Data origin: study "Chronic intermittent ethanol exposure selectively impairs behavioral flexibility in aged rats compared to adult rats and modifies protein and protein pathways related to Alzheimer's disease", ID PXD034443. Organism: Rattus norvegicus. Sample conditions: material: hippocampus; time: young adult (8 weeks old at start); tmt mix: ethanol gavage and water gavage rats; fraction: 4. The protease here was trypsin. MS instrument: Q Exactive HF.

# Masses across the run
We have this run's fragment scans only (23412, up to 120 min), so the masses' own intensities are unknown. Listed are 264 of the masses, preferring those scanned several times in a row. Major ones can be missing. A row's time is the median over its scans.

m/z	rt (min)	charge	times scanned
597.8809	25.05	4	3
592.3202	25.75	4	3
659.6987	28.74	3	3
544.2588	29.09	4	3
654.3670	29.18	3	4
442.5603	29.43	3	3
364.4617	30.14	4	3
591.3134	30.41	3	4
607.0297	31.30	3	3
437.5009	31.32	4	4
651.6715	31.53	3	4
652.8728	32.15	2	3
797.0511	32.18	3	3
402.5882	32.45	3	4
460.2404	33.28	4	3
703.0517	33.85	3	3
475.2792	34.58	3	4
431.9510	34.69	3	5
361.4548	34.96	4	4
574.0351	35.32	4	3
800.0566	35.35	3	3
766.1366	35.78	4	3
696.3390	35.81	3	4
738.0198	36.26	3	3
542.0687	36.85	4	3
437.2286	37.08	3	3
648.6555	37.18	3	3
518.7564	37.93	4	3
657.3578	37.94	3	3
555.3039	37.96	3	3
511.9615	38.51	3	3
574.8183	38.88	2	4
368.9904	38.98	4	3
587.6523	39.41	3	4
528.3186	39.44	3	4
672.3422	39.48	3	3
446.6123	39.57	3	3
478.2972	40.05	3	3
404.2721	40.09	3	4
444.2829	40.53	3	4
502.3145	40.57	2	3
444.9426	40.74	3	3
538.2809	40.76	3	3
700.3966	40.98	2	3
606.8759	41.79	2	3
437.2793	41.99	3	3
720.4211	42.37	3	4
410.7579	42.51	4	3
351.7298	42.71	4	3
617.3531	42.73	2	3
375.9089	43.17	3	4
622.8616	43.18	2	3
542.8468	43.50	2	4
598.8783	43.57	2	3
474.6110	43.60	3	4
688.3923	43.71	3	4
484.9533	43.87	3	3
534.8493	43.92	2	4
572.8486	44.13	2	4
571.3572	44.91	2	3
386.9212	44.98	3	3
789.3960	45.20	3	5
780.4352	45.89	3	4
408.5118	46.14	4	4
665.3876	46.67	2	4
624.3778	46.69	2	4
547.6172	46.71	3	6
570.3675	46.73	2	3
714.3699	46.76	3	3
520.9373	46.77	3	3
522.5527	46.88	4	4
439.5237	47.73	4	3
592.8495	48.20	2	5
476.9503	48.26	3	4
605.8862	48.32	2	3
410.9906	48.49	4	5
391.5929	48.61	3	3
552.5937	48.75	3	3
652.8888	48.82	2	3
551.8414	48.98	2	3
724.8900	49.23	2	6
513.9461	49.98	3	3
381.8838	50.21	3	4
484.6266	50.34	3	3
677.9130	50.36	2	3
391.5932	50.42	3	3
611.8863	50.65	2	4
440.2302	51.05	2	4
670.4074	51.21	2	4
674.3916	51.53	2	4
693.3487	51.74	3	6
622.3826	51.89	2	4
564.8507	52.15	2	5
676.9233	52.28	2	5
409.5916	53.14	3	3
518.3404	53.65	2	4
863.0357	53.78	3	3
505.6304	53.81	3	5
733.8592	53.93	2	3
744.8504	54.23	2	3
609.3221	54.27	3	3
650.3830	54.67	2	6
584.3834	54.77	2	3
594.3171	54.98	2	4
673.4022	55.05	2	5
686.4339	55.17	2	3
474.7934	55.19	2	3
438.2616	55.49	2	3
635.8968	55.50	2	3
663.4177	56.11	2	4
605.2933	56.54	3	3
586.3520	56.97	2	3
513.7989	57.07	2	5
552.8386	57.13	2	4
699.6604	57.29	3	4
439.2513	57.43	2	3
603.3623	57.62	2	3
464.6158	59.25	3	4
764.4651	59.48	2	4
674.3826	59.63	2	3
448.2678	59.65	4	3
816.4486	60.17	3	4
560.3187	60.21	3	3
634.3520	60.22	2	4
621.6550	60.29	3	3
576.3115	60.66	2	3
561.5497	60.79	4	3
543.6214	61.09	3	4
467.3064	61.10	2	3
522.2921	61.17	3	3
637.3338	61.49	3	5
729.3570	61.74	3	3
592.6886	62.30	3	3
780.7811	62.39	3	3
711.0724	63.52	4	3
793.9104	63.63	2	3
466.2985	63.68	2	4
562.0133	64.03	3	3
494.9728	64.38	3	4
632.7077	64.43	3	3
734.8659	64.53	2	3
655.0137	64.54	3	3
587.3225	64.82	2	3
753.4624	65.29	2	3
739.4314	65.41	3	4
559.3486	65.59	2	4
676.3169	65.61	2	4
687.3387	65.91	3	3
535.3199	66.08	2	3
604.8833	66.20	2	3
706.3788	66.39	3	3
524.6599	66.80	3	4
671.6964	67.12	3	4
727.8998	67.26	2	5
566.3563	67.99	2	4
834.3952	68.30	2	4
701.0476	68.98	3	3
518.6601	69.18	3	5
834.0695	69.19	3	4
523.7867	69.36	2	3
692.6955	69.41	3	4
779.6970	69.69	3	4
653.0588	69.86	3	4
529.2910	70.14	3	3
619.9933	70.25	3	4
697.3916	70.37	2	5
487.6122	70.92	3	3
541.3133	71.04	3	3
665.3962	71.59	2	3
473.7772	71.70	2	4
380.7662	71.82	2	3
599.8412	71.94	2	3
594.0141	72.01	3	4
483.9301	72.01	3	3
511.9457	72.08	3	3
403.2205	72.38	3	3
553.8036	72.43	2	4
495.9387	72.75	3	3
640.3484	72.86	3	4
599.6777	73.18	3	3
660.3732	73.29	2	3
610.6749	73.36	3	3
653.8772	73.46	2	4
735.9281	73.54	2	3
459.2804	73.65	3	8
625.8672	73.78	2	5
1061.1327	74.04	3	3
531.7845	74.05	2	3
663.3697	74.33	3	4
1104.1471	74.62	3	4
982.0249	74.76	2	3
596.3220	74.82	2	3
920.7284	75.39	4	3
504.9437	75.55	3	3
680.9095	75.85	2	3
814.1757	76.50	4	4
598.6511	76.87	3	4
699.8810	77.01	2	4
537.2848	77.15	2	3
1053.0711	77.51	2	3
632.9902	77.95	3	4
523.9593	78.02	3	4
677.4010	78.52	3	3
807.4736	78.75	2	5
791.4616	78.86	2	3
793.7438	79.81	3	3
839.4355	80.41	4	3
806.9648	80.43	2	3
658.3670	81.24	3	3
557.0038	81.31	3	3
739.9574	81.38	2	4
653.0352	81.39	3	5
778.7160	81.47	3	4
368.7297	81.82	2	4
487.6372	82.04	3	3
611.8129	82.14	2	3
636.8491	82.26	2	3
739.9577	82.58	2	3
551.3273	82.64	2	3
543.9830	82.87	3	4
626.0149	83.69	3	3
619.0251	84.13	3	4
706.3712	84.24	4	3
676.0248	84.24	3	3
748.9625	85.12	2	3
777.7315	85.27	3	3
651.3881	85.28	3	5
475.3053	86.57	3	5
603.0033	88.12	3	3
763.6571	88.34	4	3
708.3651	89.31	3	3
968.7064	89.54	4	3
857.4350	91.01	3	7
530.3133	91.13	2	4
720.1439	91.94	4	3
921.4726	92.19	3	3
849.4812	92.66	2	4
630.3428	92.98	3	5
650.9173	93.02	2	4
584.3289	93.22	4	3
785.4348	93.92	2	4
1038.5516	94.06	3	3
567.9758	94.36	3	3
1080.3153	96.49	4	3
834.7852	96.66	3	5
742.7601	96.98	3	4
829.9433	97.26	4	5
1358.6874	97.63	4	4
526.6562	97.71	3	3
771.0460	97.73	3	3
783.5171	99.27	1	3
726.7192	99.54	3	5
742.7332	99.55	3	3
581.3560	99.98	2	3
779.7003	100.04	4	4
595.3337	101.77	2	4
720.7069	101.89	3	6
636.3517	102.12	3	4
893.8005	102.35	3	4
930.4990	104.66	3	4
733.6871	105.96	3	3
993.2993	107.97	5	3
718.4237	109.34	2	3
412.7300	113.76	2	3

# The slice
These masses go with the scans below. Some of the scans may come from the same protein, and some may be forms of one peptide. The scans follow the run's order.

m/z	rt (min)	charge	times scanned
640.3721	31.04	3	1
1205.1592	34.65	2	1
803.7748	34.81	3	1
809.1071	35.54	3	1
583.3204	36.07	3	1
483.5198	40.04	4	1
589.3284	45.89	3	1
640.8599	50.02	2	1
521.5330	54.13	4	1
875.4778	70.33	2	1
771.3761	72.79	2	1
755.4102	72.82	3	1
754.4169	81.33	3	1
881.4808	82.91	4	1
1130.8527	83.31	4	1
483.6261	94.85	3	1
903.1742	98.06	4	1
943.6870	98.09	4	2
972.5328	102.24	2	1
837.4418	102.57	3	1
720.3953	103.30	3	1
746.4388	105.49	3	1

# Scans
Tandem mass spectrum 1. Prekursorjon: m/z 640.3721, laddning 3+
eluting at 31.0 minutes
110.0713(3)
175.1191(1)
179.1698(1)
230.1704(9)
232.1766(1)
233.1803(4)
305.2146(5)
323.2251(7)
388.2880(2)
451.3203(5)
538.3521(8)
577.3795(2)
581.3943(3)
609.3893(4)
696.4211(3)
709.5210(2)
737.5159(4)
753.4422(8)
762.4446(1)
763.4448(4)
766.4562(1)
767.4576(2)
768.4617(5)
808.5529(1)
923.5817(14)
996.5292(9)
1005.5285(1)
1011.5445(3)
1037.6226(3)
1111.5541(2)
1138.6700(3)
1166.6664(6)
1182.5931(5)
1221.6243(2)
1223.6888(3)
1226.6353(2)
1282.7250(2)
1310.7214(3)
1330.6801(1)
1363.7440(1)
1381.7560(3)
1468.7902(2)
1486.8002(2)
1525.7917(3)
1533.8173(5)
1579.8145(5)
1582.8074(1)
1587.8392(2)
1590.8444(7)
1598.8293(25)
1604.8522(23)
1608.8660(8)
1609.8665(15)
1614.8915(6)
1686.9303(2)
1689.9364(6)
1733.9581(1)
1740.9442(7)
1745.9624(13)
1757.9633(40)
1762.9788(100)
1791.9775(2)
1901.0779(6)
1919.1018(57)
Ranking:
1. [TMTpro]-K[TMTpro]ADNEGSASK[TMTpro] [99%]
Source protein: X-ray repair cross-complementing protein 6 (G22p1, Q8VIB1)
Peaks accounted for:
ion	m/z
y_1	451.3203
y_2	538.3521
y_3	609.3893
y_4	696.4211
y_5	753.4422
y_7	996.5292
y_8	1111.5541
y_9	1182.5931
b_1	737.5159
b_2	808.5529
b_3	923.5817
b_4	1037.6226
b_5	1166.6664
b_6	1223.6888
b_7	1310.7214
b_8	1381.7560
b_9	1468.7902
b_8-H2O	1363.7440
a_1	709.5210
a_5	1138.6700
a_7	1282.7250
precursor	1919.1018
cleaved tag	305.2146

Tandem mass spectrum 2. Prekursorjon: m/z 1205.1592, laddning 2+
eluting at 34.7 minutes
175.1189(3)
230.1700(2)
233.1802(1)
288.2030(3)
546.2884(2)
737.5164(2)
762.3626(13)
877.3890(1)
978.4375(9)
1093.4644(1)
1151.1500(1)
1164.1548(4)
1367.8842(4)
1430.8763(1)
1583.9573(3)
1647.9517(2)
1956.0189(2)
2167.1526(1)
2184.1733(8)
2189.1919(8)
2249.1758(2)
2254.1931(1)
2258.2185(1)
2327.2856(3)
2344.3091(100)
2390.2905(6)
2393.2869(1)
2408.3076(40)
Ranking:
1. [TMTpro]-K[TMTpro]M[Oxidation]K[TMTpro]DTDSEEEIR [99%]
Source protein: Calmodulin-1 (Calm1, P0DP29) (or a close relative)
Peaks accounted for:
ion	m/z
y_1	175.1189
y_2	288.2030
y_4	546.2884
y_6	762.3626
y_7	877.3890
y_8	978.4375
y_9	1093.4644
b_1	737.5164
b_6	1647.9517
b_4-CH4SO	1367.8842
b_6-CH4SO	1583.9573

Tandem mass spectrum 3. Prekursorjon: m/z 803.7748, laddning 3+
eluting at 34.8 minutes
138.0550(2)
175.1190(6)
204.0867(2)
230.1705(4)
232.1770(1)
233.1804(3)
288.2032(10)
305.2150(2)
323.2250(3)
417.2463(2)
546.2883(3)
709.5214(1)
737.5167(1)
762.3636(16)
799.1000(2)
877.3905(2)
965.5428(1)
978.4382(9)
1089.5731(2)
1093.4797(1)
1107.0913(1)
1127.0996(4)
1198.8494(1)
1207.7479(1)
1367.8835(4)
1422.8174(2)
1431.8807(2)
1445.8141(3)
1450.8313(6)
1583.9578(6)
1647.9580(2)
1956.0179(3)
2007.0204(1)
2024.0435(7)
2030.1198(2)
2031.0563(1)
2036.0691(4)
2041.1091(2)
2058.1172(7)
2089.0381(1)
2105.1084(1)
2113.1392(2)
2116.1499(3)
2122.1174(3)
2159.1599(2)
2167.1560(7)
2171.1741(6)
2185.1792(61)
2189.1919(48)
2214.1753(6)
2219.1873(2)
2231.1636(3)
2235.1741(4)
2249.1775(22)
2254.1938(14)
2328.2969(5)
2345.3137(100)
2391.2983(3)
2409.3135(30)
The same neutral mass as scan 2, at another charge and at about the same time. Shared peaks include scan 2's b_1, b_6, y_1, y_2, y_4, y_6, y_7 and y_8.
Ranking:
1. [TMTpro]-K[TMTpro]M[Oxidation]K[TMTpro]DTDSEEEIR [90%]
Source protein: Calmodulin-1 (Calm1, P0DP29) (or a close relative)
Peaks accounted for:
ion	m/z
y_1	175.1190
y_2	288.2032
y_3	417.2463
y_4	546.2883
y_6	762.3636
y_7	877.3905
y_8	978.4382
b_1	737.5167
b_4	1431.8807
b_6	1647.9580
b_10	2122.1174
b_4-CH4SO	1367.8835
b_6-CH4SO	1583.9578
b_10-CH4SO	2058.1172
b_10-NH3	2105.1084
a_1	709.5214
precursor	2409.3135
cleaved tag	305.2150

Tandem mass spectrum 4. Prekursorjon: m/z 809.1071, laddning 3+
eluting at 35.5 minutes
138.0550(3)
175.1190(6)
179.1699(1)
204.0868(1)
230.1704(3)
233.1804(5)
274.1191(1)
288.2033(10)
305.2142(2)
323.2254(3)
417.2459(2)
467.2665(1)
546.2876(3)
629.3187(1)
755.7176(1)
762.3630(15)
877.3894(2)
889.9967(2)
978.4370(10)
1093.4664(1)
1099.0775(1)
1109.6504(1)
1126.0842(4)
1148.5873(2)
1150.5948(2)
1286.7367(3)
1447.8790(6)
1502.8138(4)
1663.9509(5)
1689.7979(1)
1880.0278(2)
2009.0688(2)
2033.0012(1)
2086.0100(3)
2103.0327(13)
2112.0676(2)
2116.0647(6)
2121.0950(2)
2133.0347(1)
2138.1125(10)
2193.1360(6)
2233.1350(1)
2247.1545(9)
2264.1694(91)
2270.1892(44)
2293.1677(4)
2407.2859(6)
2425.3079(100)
Compared with scan 2, this peptide measures about 16.00 Da heavier. Recurring here: scan 2's y_1, y_2, y_4, y_6, y_7, y_8 and y_9. Moved by the same mass: that scan's b_6 to 1663.9509.
Ranking:
1. [TMTpro]-K[TMTpro]M[Dioxidation]K[TMTpro]DTDSEEEIR [90%]
Source protein: Calmodulin-1 (Calm1, P0DP29) (or a close relative)
Peaks accounted for:
ion	m/z
y_1	175.1190
y_2	288.2033
y_3	417.2459
y_4	546.2876
y_6	762.3630
y_7	877.3894
y_8	978.4370
y_9	1093.4664
b_4	1447.8790
b_6	1663.9509
b_8	1880.0278
b_9	2009.0688
b_10	2138.1125
b_10-NH3	2121.0950
precursor	2425.3079
cleaved tag	305.2142

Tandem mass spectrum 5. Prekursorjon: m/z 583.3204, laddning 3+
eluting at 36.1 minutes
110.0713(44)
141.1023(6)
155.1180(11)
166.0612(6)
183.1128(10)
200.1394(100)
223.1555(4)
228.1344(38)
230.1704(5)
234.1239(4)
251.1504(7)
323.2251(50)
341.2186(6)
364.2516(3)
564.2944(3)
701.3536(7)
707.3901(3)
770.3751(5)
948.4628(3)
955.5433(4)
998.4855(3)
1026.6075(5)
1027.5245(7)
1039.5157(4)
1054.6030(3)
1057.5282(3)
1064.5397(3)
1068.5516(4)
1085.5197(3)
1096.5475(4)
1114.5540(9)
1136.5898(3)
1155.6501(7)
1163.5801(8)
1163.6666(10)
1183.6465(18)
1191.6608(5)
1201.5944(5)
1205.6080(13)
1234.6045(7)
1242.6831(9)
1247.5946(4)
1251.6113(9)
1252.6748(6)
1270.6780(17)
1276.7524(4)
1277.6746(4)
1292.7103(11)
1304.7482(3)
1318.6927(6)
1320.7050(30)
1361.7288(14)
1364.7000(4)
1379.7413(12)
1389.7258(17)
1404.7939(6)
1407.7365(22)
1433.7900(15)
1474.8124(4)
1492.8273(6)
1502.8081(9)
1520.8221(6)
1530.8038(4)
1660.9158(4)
Ranking: no reliable match

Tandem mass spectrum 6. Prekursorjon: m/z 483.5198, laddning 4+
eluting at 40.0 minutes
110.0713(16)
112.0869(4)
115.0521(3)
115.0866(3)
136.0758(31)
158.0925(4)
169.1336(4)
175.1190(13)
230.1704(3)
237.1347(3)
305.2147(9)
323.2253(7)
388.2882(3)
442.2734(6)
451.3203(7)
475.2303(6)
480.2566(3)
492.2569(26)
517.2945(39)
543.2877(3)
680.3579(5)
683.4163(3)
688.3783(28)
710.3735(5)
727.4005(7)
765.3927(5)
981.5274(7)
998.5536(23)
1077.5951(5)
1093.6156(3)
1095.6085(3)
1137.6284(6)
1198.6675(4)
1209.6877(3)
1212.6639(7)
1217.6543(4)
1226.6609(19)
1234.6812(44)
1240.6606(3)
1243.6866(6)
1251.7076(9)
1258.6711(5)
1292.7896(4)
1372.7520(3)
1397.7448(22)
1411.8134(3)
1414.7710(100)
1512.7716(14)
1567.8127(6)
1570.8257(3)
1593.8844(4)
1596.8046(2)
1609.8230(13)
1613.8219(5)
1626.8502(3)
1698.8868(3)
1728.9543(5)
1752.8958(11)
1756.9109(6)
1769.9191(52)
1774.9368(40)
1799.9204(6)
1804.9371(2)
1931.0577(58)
Ranking:
1. [TMTpro]-PDYPRPGRPVPGYR [99%]
Source protein: Contactin-associated protein 1 (Cntnap1, P97846)
Peaks accounted for:
ion	m/z
y_1	175.1190
y_4	492.2569
y_6	688.3783
y_9	998.5536
y_11	1251.7076
y_12	1414.7710
b_2	517.2945
b_3	680.3579
b_8	1243.6866
b_12	1593.8844
y_1-NH3	158.0925
y_4-NH3	475.2303
y_9-NH3	981.5274
y_10-NH3	1137.6284
y_11-NH3	1234.6812
y_12-NH3	1397.7448
y_13-NH3	1512.7716
b_8-NH3	1226.6609
precursor	1931.0577
imm R-NH3	112.0869
imm Y	136.0758
cleaved tag	305.2147

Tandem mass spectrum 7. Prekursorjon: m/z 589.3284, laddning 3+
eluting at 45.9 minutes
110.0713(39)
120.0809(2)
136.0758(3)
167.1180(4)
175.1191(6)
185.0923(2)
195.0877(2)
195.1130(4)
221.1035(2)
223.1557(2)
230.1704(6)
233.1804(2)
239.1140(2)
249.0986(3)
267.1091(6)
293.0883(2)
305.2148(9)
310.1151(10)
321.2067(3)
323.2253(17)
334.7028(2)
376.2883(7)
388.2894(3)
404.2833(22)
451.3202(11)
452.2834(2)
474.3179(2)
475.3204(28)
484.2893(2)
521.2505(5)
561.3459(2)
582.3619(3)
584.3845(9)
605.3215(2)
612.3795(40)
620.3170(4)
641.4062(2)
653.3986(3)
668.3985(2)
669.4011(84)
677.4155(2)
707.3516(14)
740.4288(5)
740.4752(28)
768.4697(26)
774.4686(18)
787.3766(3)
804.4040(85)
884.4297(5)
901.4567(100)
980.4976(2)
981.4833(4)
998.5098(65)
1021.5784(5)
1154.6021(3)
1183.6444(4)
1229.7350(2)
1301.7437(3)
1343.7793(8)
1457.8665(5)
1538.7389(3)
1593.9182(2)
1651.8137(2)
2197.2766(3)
Ranking:
1. [TMTpro]-VAHGVPPPSVSC[Carbamidomethyl]VR [99%]
Source protein: Intercellular adhesion molecule 5 (Icam5, D4A435)
Peaks accounted for:
ion	m/z
y_1	175.1191
y_4	521.2505
y_5	620.3170
y_6	707.3516
y_7	804.4040
y_8	901.4567
y_9	998.5098
y_11	1154.6021
b_1	404.2833
b_2	475.3204
b_3	612.3795
b_4	669.4011
b_5	768.4697
y_7-NH3	787.3766
y_8-NH3	884.4297
y_9-H2O	980.4976
y_9-NH3	981.4833
a_1	376.2883
a_3	584.3845
a_4	641.4062
a_5	740.4752
PP-CO internal	167.1180
PS internal	185.0923
HG internal	195.0877
PP internal	195.1130
imm H	110.0713
cleaved tag	305.2148

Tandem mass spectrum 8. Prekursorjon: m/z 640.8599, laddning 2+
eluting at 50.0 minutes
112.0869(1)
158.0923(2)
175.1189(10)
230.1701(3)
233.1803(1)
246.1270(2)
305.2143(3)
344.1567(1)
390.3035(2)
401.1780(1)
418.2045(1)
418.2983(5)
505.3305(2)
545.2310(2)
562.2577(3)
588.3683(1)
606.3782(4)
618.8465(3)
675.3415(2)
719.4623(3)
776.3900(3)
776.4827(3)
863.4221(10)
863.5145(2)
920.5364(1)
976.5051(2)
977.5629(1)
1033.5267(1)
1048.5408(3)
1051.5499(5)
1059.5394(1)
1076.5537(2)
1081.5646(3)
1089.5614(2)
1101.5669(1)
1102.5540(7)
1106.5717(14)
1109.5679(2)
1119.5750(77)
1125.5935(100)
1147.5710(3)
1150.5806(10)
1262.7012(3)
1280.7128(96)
Ranking:
1. [TMTpro]-LSTLGSGGER [90%]
Source protein: Membrane-associated progesterone receptor component 2 (Pgrmc2, Q5XIU9)
Peaks accounted for:
ion	m/z
y_1	175.1189
y_4	418.2045
y_6	562.2577
y_7	675.3415
y_8	776.3900
y_9	863.4221
b_1	418.2983
b_2	505.3305
b_3	606.3782
b_4	719.4623
b_5	776.4827
b_6	863.5145
b_7	920.5364
b_8	977.5629
y_1-NH3	158.0923
y_3-NH3	344.1567
y_4-NH3	401.1780
y_6-NH3	545.2310
b_3-H2O	588.3683
a_1	390.3035
precursor	1280.7128
imm R-NH3	112.0869
cleaved tag	305.2143

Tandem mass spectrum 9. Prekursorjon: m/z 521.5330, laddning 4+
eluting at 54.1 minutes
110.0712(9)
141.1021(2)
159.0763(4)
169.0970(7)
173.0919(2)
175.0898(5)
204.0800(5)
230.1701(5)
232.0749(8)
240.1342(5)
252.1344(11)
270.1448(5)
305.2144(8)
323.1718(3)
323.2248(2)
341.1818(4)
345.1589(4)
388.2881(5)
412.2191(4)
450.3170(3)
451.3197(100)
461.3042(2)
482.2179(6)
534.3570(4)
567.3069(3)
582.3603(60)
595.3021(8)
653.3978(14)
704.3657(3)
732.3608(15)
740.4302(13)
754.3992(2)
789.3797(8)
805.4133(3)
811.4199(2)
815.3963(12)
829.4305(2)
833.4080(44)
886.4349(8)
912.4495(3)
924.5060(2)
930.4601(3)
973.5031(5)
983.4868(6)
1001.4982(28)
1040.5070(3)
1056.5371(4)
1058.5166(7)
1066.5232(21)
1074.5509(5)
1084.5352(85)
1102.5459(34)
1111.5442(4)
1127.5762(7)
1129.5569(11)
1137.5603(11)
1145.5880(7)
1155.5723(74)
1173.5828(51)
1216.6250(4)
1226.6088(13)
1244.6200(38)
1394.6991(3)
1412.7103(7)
Ranking:
1. C[Carbamidomethyl]AIHLHTPATAAVSAMK[TMTpro] [99%]
Source protein: Beta-adducin (Add2, Q05764)
Peaks accounted for:
ion	m/z
y_1	451.3197
y_2	582.3603
y_3	653.3978
y_4	740.4302
b_2	232.0749
b_3	345.1589
b_4	482.2179
b_5	595.3021
b_6	732.3608
b_7	833.4080
b_8	930.4601
b_9	1001.4982
b_10	1102.5459
b_11	1173.5828
b_12	1244.6200
b_7-H2O	815.3963
b_8-H2O	912.4495
b_9-H2O	983.4868
b_10-H2O	1084.5352
b_11-H2O	1155.5723
b_12-H2O	1226.6088
b_14-H2O	1412.7103
a_2	204.0800
a_5	567.3069
a_6	704.3657
a_7	805.4133
a_9	973.5031
a_10	1074.5509
a_11	1145.5880
a_12	1216.6250
PA-CO internal	141.1021
SA internal	159.0763
PA internal	169.0970
AT internal	173.0919
TPA-H2O internal	252.1344
TPA internal	270.1448
PATA internal	341.1818
PATAA internal	412.2191
imm H	110.0712
cleaved tag	305.2144

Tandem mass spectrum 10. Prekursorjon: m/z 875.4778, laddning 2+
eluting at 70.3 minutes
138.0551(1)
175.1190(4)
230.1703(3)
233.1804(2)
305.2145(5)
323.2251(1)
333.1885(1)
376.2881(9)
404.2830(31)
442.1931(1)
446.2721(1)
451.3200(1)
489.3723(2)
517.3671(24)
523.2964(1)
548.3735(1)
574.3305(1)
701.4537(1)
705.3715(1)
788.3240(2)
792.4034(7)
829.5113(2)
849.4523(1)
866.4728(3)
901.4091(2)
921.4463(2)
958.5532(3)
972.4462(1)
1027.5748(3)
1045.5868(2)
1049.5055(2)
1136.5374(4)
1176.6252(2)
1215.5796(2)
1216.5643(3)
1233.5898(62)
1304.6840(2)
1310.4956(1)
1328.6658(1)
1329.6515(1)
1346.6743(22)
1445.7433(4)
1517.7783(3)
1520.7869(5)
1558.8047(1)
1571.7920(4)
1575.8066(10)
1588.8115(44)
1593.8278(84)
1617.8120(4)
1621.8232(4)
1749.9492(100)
Ranking:
1. [TMTpro]-VIPSQESMQLASR [99%]
Source protein: Esterase OVCA2 (Ovca2, A6HGP6)
Peaks accounted for:
ion	m/z
y_1	175.1190
y_3	333.1885
y_4	446.2721
y_5	574.3305
y_6	705.3715
y_7	792.4034
y_8	921.4463
y_9	1049.5055
y_10	1136.5374
y_11	1233.5898
y_12	1346.6743
b_1	404.2830
b_2	517.3671
b_4	701.4537
b_5	829.5113
b_6	958.5532
b_7	1045.5868
b_8	1176.6252
b_9	1304.6840
y_11-H2O	1215.5796
y_11-NH3	1216.5643
y_12-H2O	1328.6658
y_12-NH3	1329.6515
b_7-H2O	1027.5748
b_12-NH3	1558.8047
a_1	376.2881
a_2	489.3723
precursor-H2O++	866.4728
precursor	1749.9492
PSQE internal	442.1931
cleaved tag	305.2145

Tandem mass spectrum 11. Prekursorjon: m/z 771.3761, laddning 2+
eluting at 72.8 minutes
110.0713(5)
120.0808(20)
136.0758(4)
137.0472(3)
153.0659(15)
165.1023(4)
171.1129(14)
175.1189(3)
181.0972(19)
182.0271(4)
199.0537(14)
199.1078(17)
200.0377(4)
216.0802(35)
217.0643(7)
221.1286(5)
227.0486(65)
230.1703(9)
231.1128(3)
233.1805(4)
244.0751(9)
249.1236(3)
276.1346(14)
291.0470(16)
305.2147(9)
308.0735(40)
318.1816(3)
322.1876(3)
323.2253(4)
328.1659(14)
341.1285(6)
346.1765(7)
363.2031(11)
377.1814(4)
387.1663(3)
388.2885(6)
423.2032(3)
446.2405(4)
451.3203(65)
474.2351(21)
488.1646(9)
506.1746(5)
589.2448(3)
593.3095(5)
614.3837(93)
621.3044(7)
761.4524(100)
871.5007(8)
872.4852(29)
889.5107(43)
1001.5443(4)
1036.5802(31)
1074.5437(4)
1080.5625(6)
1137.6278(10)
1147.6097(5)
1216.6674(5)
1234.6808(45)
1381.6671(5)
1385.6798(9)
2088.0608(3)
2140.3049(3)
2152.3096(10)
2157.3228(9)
Ranking:
1. C[Carbamidomethyl]M[Oxidation]PTFQFYK[TMTpro] [99%]
Source protein: Thioredoxin (Txn, P11232)
Peaks accounted for:
ion	m/z
y_1	451.3203
y_2	614.3837
y_3	761.4524
y_4	889.5107
y_5	1036.5802
y_6	1137.6278
y_7	1234.6808
b_2	308.0735
b_4	506.1746
y_4-H2O	871.5007
y_4-NH3	872.4852
y_7-H2O	1216.6674
b_2-CH4SO	244.0751
b_3-CH4SO	341.1285
b_4-H2O	488.1646
b_5-CH4SO	589.2448
PT-CO internal	171.1129
PT-H2O internal	181.0972
PT internal	199.1078
TF-CO internal	221.1286
TF-H2O internal	231.1128
TF internal	249.1236
FQ internal	276.1346
PTF-H2O internal	328.1659
PTF internal	346.1765
TFQ internal	377.1814
FQF internal	423.2032
PTFQ internal	474.2351
PTFQF internal	621.3044
imm F	120.0808
imm Y	136.0758
cleaved tag	305.2147

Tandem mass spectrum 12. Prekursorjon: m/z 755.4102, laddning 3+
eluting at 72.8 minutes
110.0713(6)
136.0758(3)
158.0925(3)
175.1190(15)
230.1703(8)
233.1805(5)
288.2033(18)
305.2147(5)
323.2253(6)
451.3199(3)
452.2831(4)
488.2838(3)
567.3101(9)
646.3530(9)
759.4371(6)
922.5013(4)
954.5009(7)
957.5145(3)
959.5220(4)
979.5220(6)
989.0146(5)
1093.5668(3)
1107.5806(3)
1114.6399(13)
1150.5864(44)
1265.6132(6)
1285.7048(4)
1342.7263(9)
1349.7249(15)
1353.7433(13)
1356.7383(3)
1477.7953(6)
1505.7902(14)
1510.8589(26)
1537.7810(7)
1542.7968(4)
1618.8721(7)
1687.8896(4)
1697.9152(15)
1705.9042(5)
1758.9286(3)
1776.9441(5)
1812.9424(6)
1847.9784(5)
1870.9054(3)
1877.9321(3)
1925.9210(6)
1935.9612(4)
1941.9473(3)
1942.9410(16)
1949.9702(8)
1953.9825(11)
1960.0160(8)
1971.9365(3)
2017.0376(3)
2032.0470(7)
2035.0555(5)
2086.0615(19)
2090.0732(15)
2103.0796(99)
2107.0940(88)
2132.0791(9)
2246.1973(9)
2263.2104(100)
Ranking:
1. [TMTpro]-FDK[TMTpro]DGNGYISAAELR [99%]
Source protein: Calmodulin-1 (Calm1, P0DP29)
Peaks accounted for:
ion	m/z
y_1	175.1190
y_2	288.2033
y_4	488.2838
y_6	646.3530
y_7	759.4371
y_8	922.5013
y_9	979.5220
y_10	1093.5668
y_11	1150.5864
y_12	1265.6132
y_13	1697.9152
y_14	1812.9424
b_1	452.2831
b_2	567.3101
b_4	1114.6399
b_6	1285.7048
b_7	1342.7263
b_8	1505.7902
b_9	1618.8721
b_10	1705.9042
b_11	1776.9441
b_12	1847.9784
b_13++	989.0146
y_1-NH3	158.0925
b_10-H2O	1687.8896
b_11-H2O	1758.9286
a_8	1477.7953
imm Y	136.0758
cleaved tag	305.2147

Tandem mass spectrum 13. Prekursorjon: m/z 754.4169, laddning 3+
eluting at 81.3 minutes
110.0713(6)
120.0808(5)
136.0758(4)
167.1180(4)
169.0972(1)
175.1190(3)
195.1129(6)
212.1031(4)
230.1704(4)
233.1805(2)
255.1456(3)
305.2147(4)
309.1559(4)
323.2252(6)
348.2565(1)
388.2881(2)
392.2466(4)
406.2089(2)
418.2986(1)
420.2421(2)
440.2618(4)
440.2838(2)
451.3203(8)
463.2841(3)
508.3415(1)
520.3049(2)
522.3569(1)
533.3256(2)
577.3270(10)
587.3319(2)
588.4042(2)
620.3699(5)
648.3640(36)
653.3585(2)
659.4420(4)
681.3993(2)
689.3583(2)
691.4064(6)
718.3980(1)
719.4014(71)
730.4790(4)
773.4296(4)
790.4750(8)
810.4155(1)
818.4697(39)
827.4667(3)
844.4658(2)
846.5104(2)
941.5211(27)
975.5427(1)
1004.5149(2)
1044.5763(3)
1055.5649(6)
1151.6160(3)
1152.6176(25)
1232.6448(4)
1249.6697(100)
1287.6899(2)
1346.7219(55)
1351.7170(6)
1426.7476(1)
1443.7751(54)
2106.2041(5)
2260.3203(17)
Ranking:
1. [TMTpro]-SAGGAAVPPPPNPAVSFPAPR [99%]
Source protein: Mal, T-cell differentiation protein 2 (Mal2, A0ABK0LCG0)
Peaks accounted for:
ion	m/z
y_1	175.1190
y_4	440.2618
y_5	587.3319
y_7	773.4296
y_8	844.4658
y_9	941.5211
y_10	1055.5649
y_11	1152.6176
y_12	1249.6697
y_13	1346.7219
y_14	1443.7751
b_1	392.2466
b_2	463.2841
b_3	520.3049
b_4	577.3270
b_5	648.3640
b_6	719.4014
b_7	818.4697
y_2-NH3	255.1456
y_12-NH3	1232.6448
y_14-NH3	1426.7476
a_5	620.3699
a_6	691.4064
a_7	790.4750
PP-CO internal	167.1180
PA internal	169.0972
PP internal	195.1129
PN internal	212.1031
PPN internal	309.1559
PPPN internal	406.2089
imm F	120.0808
cleaved tag	305.2147

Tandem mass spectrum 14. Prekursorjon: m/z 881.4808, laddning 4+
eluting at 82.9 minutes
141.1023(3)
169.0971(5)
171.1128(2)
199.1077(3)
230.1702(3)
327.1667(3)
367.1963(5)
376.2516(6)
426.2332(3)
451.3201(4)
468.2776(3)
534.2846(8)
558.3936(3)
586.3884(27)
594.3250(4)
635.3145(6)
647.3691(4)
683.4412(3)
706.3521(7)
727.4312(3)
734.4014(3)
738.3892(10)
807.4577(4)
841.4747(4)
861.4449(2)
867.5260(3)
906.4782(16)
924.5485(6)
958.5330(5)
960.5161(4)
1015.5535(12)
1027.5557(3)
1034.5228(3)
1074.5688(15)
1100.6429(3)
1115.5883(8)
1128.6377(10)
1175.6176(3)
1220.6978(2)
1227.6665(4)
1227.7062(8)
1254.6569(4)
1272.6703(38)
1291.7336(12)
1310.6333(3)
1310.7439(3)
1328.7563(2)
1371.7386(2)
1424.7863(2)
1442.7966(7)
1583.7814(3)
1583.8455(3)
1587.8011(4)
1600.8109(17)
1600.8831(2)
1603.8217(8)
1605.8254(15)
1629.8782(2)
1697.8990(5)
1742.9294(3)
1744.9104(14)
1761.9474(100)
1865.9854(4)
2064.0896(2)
Ranking:
1. [TMTpro]-APLPPSGPAQAPAPTPAPTQVPTPAPAPASGPGPR [90%]
Source protein: Contactin-associated protein 1 (Cntnap1, P97846)
Peaks accounted for:
ion	m/z
y_8	738.3892
y_10	906.4782
y_12	1074.5688
y_13	1175.6176
y_14	1272.6703
y_15	1371.7386
y_18	1697.8990
y_20	1865.9854
y_22	2064.0896
b_1	376.2516
b_3	586.3884
b_4	683.4412
b_6	867.5260
b_7	924.5485
b_10	1220.6978
b_11	1291.7336
y_14-H2O	1254.6569
b_13-NH3	1442.7966
a_3	558.3936
precursor++	1761.9474
PTQ internal	327.1667
PAPT internal	367.1963
PTQV internal	426.2332
PAPTQV internal	594.3250

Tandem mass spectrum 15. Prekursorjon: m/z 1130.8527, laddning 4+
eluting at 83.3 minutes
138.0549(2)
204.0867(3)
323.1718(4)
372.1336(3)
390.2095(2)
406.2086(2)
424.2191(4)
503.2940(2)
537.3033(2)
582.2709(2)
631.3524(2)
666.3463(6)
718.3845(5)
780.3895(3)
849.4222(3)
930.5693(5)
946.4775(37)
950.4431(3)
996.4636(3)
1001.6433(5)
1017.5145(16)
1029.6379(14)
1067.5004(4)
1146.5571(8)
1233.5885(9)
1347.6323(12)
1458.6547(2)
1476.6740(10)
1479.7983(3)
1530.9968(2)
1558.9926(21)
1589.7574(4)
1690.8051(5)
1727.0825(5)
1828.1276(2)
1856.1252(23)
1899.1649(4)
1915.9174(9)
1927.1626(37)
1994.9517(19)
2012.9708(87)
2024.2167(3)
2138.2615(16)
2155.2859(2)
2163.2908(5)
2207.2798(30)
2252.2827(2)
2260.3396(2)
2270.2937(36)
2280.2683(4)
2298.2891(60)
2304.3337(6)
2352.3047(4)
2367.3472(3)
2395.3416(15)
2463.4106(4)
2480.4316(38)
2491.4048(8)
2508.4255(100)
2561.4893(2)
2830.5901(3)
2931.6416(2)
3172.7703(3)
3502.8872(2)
Ranking:
1. [TMTpro]-RVEIQVPK[TMTpro]PAEAPNC[Carbamidomethyl]PLPPQTLENSEAPMSQLQSR [99%]
Source protein: Septin-9 (Septin9, Q9QZR6)
Peaks accounted for:
ion	m/z
y_3	390.2095
y_4	503.2940
y_5	631.3524
y_6	718.3845
y_7	849.4222
y_8	946.4775
y_9	1017.5145
y_10	1146.5571
y_11	1233.5885
y_12	1347.6323
y_13	1476.6740
y_14	1589.7574
y_15	1690.8051
y_17	1915.9174
y_18	2012.9708
b_5	930.5693
b_6	1029.6379
b_8	1558.9926
b_10	1727.0825
b_11	1856.1252
b_12	1927.1626
b_13	2024.2167
b_14	2138.2615
b_15	2298.2891
b_16	2395.3416
b_17	2508.4255
b_20	2830.5901
b_21	2931.6416
y_13-H2O	1458.6547
y_18-H2O	1994.9517
b_15-H2O	2280.2683
b_17-NH3	2491.4048
a_6	1001.6433
a_8	1530.9968
a_11	1828.1276
a_12	1899.1649
a_15	2270.2937
a_16	2367.3472
a_17	2480.4316
PPQ internal	323.1718
PNC[Carbamidomethyl] internal	372.1336
PPQT internal	424.2191
PPQTL internal	537.3033
PNC[Carbamidomethyl]PL internal	582.2709
PPQTLE internal	666.3463

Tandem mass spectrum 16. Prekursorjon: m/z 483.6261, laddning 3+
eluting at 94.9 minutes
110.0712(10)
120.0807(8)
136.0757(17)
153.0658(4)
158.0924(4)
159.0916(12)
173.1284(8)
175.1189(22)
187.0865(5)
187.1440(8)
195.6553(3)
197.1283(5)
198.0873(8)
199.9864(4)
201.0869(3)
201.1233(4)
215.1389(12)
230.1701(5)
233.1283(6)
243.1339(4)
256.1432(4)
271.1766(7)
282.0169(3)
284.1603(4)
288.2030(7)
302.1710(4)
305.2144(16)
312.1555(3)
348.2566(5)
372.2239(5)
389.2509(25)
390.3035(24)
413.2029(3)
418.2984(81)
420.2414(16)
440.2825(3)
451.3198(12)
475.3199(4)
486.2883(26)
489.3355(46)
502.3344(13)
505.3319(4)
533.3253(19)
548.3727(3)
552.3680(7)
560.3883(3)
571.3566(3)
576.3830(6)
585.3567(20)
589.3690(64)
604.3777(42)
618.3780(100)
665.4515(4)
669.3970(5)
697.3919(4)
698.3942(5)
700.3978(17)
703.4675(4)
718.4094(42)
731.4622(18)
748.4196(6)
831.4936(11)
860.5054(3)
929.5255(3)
Ranking:
1. [TMTpro]-IAELESLTLR [99%]
Source protein: ERC protein 2 (Erc2, Q8K3M6)
Peaks accounted for:
ion	m/z
y_1	175.1189
y_2	288.2030
y_3	389.2509
y_4	502.3344
y_5	589.3690
y_6	718.4094
y_7	831.4936
b_1	418.2984
b_2	489.3355
b_3	618.3780
b_4	731.4622
b_5	860.5054
y_1-NH3	158.0924
y_2-NH3	271.1766
y_3-NH3	372.2239
y_5-H2O	571.3566
y_6-H2O	700.3978
b_6-H2O	929.5255
a_1	390.3035
a_4	703.4675
SL-CO internal	173.1284
LT-CO internal	187.1440
LT-H2O internal	197.1283
AE internal	201.0869
SL internal	201.1233
LT internal	215.1389
EL internal	243.1339
SLT-H2O internal	284.1603
SLT internal	302.1710
cleaved tag	305.2144

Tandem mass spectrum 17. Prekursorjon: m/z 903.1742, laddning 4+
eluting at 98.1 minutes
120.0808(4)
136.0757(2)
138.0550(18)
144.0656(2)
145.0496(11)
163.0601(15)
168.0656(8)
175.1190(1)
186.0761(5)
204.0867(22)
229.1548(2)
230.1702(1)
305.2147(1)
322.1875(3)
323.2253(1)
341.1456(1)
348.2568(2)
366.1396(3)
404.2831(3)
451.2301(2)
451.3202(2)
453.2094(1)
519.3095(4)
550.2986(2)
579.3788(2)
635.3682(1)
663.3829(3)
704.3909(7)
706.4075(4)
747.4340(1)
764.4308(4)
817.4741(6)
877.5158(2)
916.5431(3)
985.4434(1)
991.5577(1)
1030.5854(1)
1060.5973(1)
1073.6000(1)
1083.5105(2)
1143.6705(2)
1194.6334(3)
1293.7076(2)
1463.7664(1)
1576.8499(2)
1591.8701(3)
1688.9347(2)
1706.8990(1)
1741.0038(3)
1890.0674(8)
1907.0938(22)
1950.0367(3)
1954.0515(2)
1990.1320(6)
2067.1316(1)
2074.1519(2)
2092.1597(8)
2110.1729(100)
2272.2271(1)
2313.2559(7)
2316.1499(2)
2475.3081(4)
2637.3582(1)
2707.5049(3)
Ranking:
1. [TMTpro]-VDGQLVN[Glycan:HexNAc2Hex8]LTLVEFR [90%]
Source protein: Contactin-associated protein 1 (Cntnap1, P97846)
Peaks accounted for:
ion	m/z
y_1	175.1190
y_2	322.1875
y_3	451.2301
y_4	550.2986
y_5	663.3829
y_6	764.4308
y_7	877.5158
y_8	991.5577
b_1	404.2831
b_2	519.3095
b_4	704.3909
b_5	817.4741
b_6	916.5431
b_7	1030.5854
b_8	1143.6705
y_9-NH3	1073.6000
oxonium HexNAc fragment	138.0550
oxonium HexNAc fragment	144.0656
oxonium HexNAc-2H2O	168.0656
oxonium HexNAc-H2O	186.0761
oxonium HexNAc	204.0867
oxonium HexHexNAc	366.1396
Y0	1907.0938
Y1	2110.1729
Y2	2313.2559
Y3	2475.3081
Y4	2637.3582
imm F	120.0808
cleaved tag	305.2147

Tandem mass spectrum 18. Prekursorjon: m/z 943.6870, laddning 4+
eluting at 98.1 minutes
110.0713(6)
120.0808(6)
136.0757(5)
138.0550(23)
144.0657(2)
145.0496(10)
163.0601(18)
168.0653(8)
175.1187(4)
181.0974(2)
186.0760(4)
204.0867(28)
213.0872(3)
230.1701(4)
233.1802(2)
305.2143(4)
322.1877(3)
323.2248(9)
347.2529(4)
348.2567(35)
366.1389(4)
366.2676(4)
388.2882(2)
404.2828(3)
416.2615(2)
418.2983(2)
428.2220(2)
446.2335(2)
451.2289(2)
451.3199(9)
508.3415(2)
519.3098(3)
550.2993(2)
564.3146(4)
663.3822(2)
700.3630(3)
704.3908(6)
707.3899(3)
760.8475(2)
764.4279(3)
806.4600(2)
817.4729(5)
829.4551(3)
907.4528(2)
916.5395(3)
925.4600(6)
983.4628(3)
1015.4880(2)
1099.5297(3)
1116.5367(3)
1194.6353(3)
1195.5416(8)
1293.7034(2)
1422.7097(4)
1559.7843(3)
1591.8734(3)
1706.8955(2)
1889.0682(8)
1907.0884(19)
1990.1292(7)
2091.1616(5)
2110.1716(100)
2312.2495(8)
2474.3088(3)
Ranking:
1. [TMTpro]-VDGQLVN[Glycan:HexNAc2Hex9]LTLVEFR [90%]
Source protein: Contactin-associated protein 1 (Cntnap1, P97846)
Peaks accounted for:
ion	m/z
y_1	175.1187
y_2	322.1877
y_3	451.2289
y_4	550.2993
y_5	663.3822
y_6	764.4279
b_1	404.2828
b_2	519.3098
b_4	704.3908
b_5	817.4729
b_6	916.5395
oxonium HexNAc fragment	138.0550
oxonium HexNAc fragment	144.0657
oxonium HexNAc-2H2O	168.0653
oxonium HexNAc-H2O	186.0760
oxonium HexNAc	204.0867
oxonium HexHexNAc	366.1389
Y0	1907.0884
Y1	2110.1716
imm F	120.0808
cleaved tag	305.2143

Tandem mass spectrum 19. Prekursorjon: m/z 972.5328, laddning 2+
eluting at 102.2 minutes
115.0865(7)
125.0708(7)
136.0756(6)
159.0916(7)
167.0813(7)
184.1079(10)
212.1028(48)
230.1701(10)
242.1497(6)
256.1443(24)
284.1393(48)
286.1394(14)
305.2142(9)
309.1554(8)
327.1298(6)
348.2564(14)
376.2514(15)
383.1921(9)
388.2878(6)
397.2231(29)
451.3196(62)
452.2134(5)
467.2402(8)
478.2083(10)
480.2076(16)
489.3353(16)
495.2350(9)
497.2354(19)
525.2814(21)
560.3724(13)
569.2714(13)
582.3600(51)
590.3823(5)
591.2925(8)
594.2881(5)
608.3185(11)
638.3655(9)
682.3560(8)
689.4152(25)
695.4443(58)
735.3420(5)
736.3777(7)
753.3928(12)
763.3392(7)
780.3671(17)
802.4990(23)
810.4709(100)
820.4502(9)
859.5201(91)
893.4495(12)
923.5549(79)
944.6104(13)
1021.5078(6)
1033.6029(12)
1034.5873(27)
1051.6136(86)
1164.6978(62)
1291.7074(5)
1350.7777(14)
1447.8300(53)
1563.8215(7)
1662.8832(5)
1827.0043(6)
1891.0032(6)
Ranking:
1. IGDPNPWLQIDLMK[TMTpro] [99%]
Source protein: Contactin-associated protein 1 (Cntnap1, P97846)
Peaks accounted for:
ion	m/z
y_1	451.3196
y_2	582.3600
y_3	695.4443
y_4	810.4709
y_5	923.5549
y_6	1051.6136
y_7	1164.6978
y_8	1350.7777
y_9	1447.8300
b_3	286.1394
b_4	383.1921
b_5	497.2354
b_6	594.2881
b_7	780.3671
b_8	893.4495
b_9	1021.5078
y_6-H2O	1033.6029
y_6-NH3	1034.5873
b_5-NH3	480.2076
b_7-NH3	763.3392
PN-CO internal	184.1079
PN internal	212.1028
LQ internal	242.1497
PW-CO internal	256.1443
PW internal	284.1393
PNP internal	309.1554
DPN internal	327.1298
PWL internal	397.2231
PNPW internal	495.2350
PWLQ internal	525.2814
PNPWL internal	608.3185
PWLQI internal	638.3655
PNPWLQ internal	736.3777
PWLQID internal	753.3928
imm W	159.0916
cleaved tag	305.2142

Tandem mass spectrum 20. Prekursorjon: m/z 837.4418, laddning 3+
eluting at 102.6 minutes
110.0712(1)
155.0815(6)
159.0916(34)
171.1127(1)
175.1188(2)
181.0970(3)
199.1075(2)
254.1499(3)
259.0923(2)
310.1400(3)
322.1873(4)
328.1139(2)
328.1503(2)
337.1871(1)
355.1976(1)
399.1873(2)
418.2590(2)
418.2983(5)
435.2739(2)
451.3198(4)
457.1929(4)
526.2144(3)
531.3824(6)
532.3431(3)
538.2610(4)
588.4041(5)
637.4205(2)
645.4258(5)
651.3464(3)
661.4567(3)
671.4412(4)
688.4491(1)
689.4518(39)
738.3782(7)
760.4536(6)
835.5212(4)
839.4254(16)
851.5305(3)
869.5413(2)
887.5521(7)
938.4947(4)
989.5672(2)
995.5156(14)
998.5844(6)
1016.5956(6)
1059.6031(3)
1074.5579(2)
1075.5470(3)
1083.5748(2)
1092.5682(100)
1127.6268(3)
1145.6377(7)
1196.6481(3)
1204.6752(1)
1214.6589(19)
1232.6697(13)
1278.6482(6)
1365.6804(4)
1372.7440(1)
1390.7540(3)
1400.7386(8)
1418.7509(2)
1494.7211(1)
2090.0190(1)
Ranking:
1. [TMTpro]-LLGTPTEESWPGVTSISEFR [99%]
Source protein: Cyclin-dependent kinase 18 (Cdk18, O35832)
Peaks accounted for:
ion	m/z
y_1	175.1188
y_2	322.1873
y_4	538.2610
y_5	651.3464
y_6	738.3782
y_7	839.4254
y_8	938.4947
y_9	995.5156
y_10	1092.5682
y_11	1278.6482
y_12	1365.6804
y_13	1494.7211
b_1	418.2983
b_2	531.3824
b_3	588.4041
b_4	689.4518
b_6	887.5521
b_7	1016.5956
b_8	1145.6377
b_9	1232.6697
b_10	1418.7509
y_10-H2O	1074.5579
y_10-NH3	1075.5470
b_4-H2O	671.4412
b_6-H2O	869.5413
b_7-H2O	998.5844
b_8-H2O	1127.6268
b_9-H2O	1214.6589
b_10-H2O	1400.7386
a_4	661.4567
a_9	1204.6752
a_10	1390.7540
PG internal	155.0815
LG internal	171.1127
TP-H2O internal	181.0970
TP internal	199.1075
PGV internal	254.1499
EE internal	259.0923
PTE-H2O internal	310.1400
PTE internal	328.1503
PGVT internal	355.1976
PTEE internal	457.1929
imm W	159.0916

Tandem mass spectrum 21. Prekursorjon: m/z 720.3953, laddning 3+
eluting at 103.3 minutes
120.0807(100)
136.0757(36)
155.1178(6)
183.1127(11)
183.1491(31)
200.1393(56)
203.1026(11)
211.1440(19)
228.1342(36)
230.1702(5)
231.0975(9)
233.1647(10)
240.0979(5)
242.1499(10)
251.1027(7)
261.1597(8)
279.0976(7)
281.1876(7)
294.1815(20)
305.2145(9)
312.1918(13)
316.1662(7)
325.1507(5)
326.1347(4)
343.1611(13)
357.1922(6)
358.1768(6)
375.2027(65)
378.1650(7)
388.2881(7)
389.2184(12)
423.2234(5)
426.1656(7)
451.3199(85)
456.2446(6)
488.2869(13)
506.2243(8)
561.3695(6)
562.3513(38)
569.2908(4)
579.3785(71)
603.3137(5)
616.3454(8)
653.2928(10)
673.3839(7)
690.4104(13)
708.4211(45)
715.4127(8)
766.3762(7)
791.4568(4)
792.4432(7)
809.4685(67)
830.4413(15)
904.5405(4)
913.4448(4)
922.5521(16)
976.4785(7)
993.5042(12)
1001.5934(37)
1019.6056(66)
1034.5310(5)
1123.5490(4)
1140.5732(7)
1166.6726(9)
Ranking:
1. NLFIQVDYFPLTEQK[TMTpro] [99%]
Source protein: Contactin-associated protein 1 (Cntnap1, P97846)
Peaks accounted for:
ion	m/z
y_1	451.3199
y_2	579.3785
y_3	708.4211
y_4	809.4685
y_5	922.5521
y_6	1019.6056
y_7	1166.6726
b_2	228.1342
b_3	375.2027
b_4	488.2869
b_5	616.3454
b_6	715.4127
b_7	830.4413
b_8	993.5042
b_9	1140.5732
y_2-H2O	561.3695
y_2-NH3	562.3513
y_3-H2O	690.4104
y_4-H2O	791.4568
y_4-NH3	792.4432
y_5-H2O	904.5405
y_6-H2O	1001.5934
b_3-H2O	357.1922
b_3-NH3	358.1768
b_8-NH3	976.4785
b_9-NH3	1123.5490
a_2	200.1393
PL-CO internal	183.1491
TE-CO internal	203.1026
PL internal	211.1440
TE internal	231.0975
LF-CO internal	233.1647
IQ internal	242.1499
DY-CO internal	251.1027
LF internal	261.1597
DY internal	279.0976
PLT-H2O internal	294.1815
PLT internal	312.1918
QVD internal	343.1611
VDY internal	378.1650
FIQ internal	389.2184
DYF internal	426.1656
IQVD internal	456.2446
QVDY internal	506.2243
PLTEQ internal	569.2908
imm F	120.0807
imm Y	136.0757
cleaved tag	305.2145

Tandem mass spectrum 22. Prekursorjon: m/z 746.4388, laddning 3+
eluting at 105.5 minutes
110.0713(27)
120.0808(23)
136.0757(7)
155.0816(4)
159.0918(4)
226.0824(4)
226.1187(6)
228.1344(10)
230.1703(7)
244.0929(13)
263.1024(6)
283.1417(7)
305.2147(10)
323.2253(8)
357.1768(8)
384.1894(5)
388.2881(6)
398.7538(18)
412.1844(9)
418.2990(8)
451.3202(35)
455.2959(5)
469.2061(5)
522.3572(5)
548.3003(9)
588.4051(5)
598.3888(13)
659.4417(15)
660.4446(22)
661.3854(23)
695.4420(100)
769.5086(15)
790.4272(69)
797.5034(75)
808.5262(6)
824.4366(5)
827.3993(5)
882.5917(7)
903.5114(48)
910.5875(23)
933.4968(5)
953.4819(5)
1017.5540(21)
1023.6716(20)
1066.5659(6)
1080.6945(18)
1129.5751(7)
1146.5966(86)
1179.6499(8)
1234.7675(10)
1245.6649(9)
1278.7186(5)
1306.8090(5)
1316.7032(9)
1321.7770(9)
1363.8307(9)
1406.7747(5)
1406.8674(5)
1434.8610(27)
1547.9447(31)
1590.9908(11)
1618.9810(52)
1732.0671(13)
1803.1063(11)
Ranking:
1. [TMTpro]-NELELNEVALLPFK[TMTpro] [99%]
Source protein: Coiled-coil domain-containing protein 141 (Ccdc141, D3ZEY0)
Peaks accounted for:
ion	m/z
y_1	451.3202
y_2	598.3888
y_3	695.4420
y_4	808.5262
b_2	548.3003
b_3	661.3854
b_4	790.4272
b_5	903.5114
b_6	1017.5540
b_7	1146.5966
b_8	1245.6649
b_9	1316.7032
b_7-NH3	1129.5751
NE-H2O internal	226.0824
LN internal	228.1344
NE internal	244.0929
ELN internal	357.1768
imm F	120.0808
cleaved tag	305.2147

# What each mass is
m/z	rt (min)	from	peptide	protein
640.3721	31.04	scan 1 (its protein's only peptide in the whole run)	[TMTpro]-K[TMTpro]ADNEGSASK[TMTpro]	G22p1 (rests on one peptide)
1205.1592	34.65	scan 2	[TMTpro]-K[TMTpro]M[Oxidation]K[TMTpro]DTDSEEEIR	Calm1 (or a close relative)
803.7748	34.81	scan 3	[TMTpro]-K[TMTpro]M[Oxidation]K[TMTpro]DTDSEEEIR	Calm1 (or a close relative)
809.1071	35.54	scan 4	[TMTpro]-K[TMTpro]M[Dioxidation]K[TMTpro]DTDSEEEIR	Calm1 (or a close relative)
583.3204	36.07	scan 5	unknown	-
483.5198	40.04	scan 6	[TMTpro]-PDYPRPGRPVPGYR	Cntnap1
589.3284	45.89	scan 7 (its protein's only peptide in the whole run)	[TMTpro]-VAHGVPPPSVSC[Carbamidomethyl]VR	Icam5 (rests on one peptide)
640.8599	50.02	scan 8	[TMTpro]-LSTLGSGGER	Pgrmc2
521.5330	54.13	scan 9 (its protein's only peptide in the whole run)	C[Carbamidomethyl]AIHLHTPATAAVSAMK[TMTpro]	Add2 (rests on one peptide)
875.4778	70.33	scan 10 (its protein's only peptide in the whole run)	[TMTpro]-VIPSQESMQLASR	Ovca2 (rests on one peptide)
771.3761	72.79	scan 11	C[Carbamidomethyl]M[Oxidation]PTFQFYK[TMTpro]	Txn
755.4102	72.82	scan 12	[TMTpro]-FDK[TMTpro]DGNGYISAAELR	Calm1
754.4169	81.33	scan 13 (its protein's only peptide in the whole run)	[TMTpro]-SAGGAAVPPPPNPAVSFPAPR	Mal2 (rests on one peptide)
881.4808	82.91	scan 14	[TMTpro]-APLPPSGPAQAPAPTPAPTQVPTPAPAPASGPGPR	Cntnap1
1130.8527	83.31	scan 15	[TMTpro]-RVEIQVPK[TMTpro]PAEAPNC[Carbamidomethyl]PLPPQTLENSEAPMSQLQSR	Septin9
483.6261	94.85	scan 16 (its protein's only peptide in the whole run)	[TMTpro]-IAELESLTLR	Erc2 (rests on one peptide)
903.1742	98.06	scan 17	[TMTpro]-VDGQLVN[Glycan:HexNAc2Hex8]LTLVEFR	Cntnap1
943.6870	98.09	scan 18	[TMTpro]-VDGQLVN[Glycan:HexNAc2Hex9]LTLVEFR	Cntnap1
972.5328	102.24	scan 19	IGDPNPWLQIDLMK[TMTpro]	Cntnap1
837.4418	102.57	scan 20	[TMTpro]-LLGTPTEESWPGVTSISEFR	Cdk18
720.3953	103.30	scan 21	NLFIQVDYFPLTEQK[TMTpro]	Cntnap1
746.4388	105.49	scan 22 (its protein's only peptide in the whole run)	[TMTpro]-NELELNEVALLPFK[TMTpro]	Ccdc141 (rests on one peptide)

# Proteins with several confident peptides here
- Scans 2, 3, 4 and 12: 2 peptides of Calmodulin-1 (Calm1, P0DP29). These scans cover residues 76-87 and 93-107 of its 149 residues. 1 of the peptides could also come from a close relative.
- Scans 6, 14, 17, 18, 19 and 21: 5 peptides of Contactin-associated protein 1 (Cntnap1, P97846). These scans cover residues 66-79, 513-526, 1061-1074, 1155-1169 and 1333-1367 of its 1381 residues.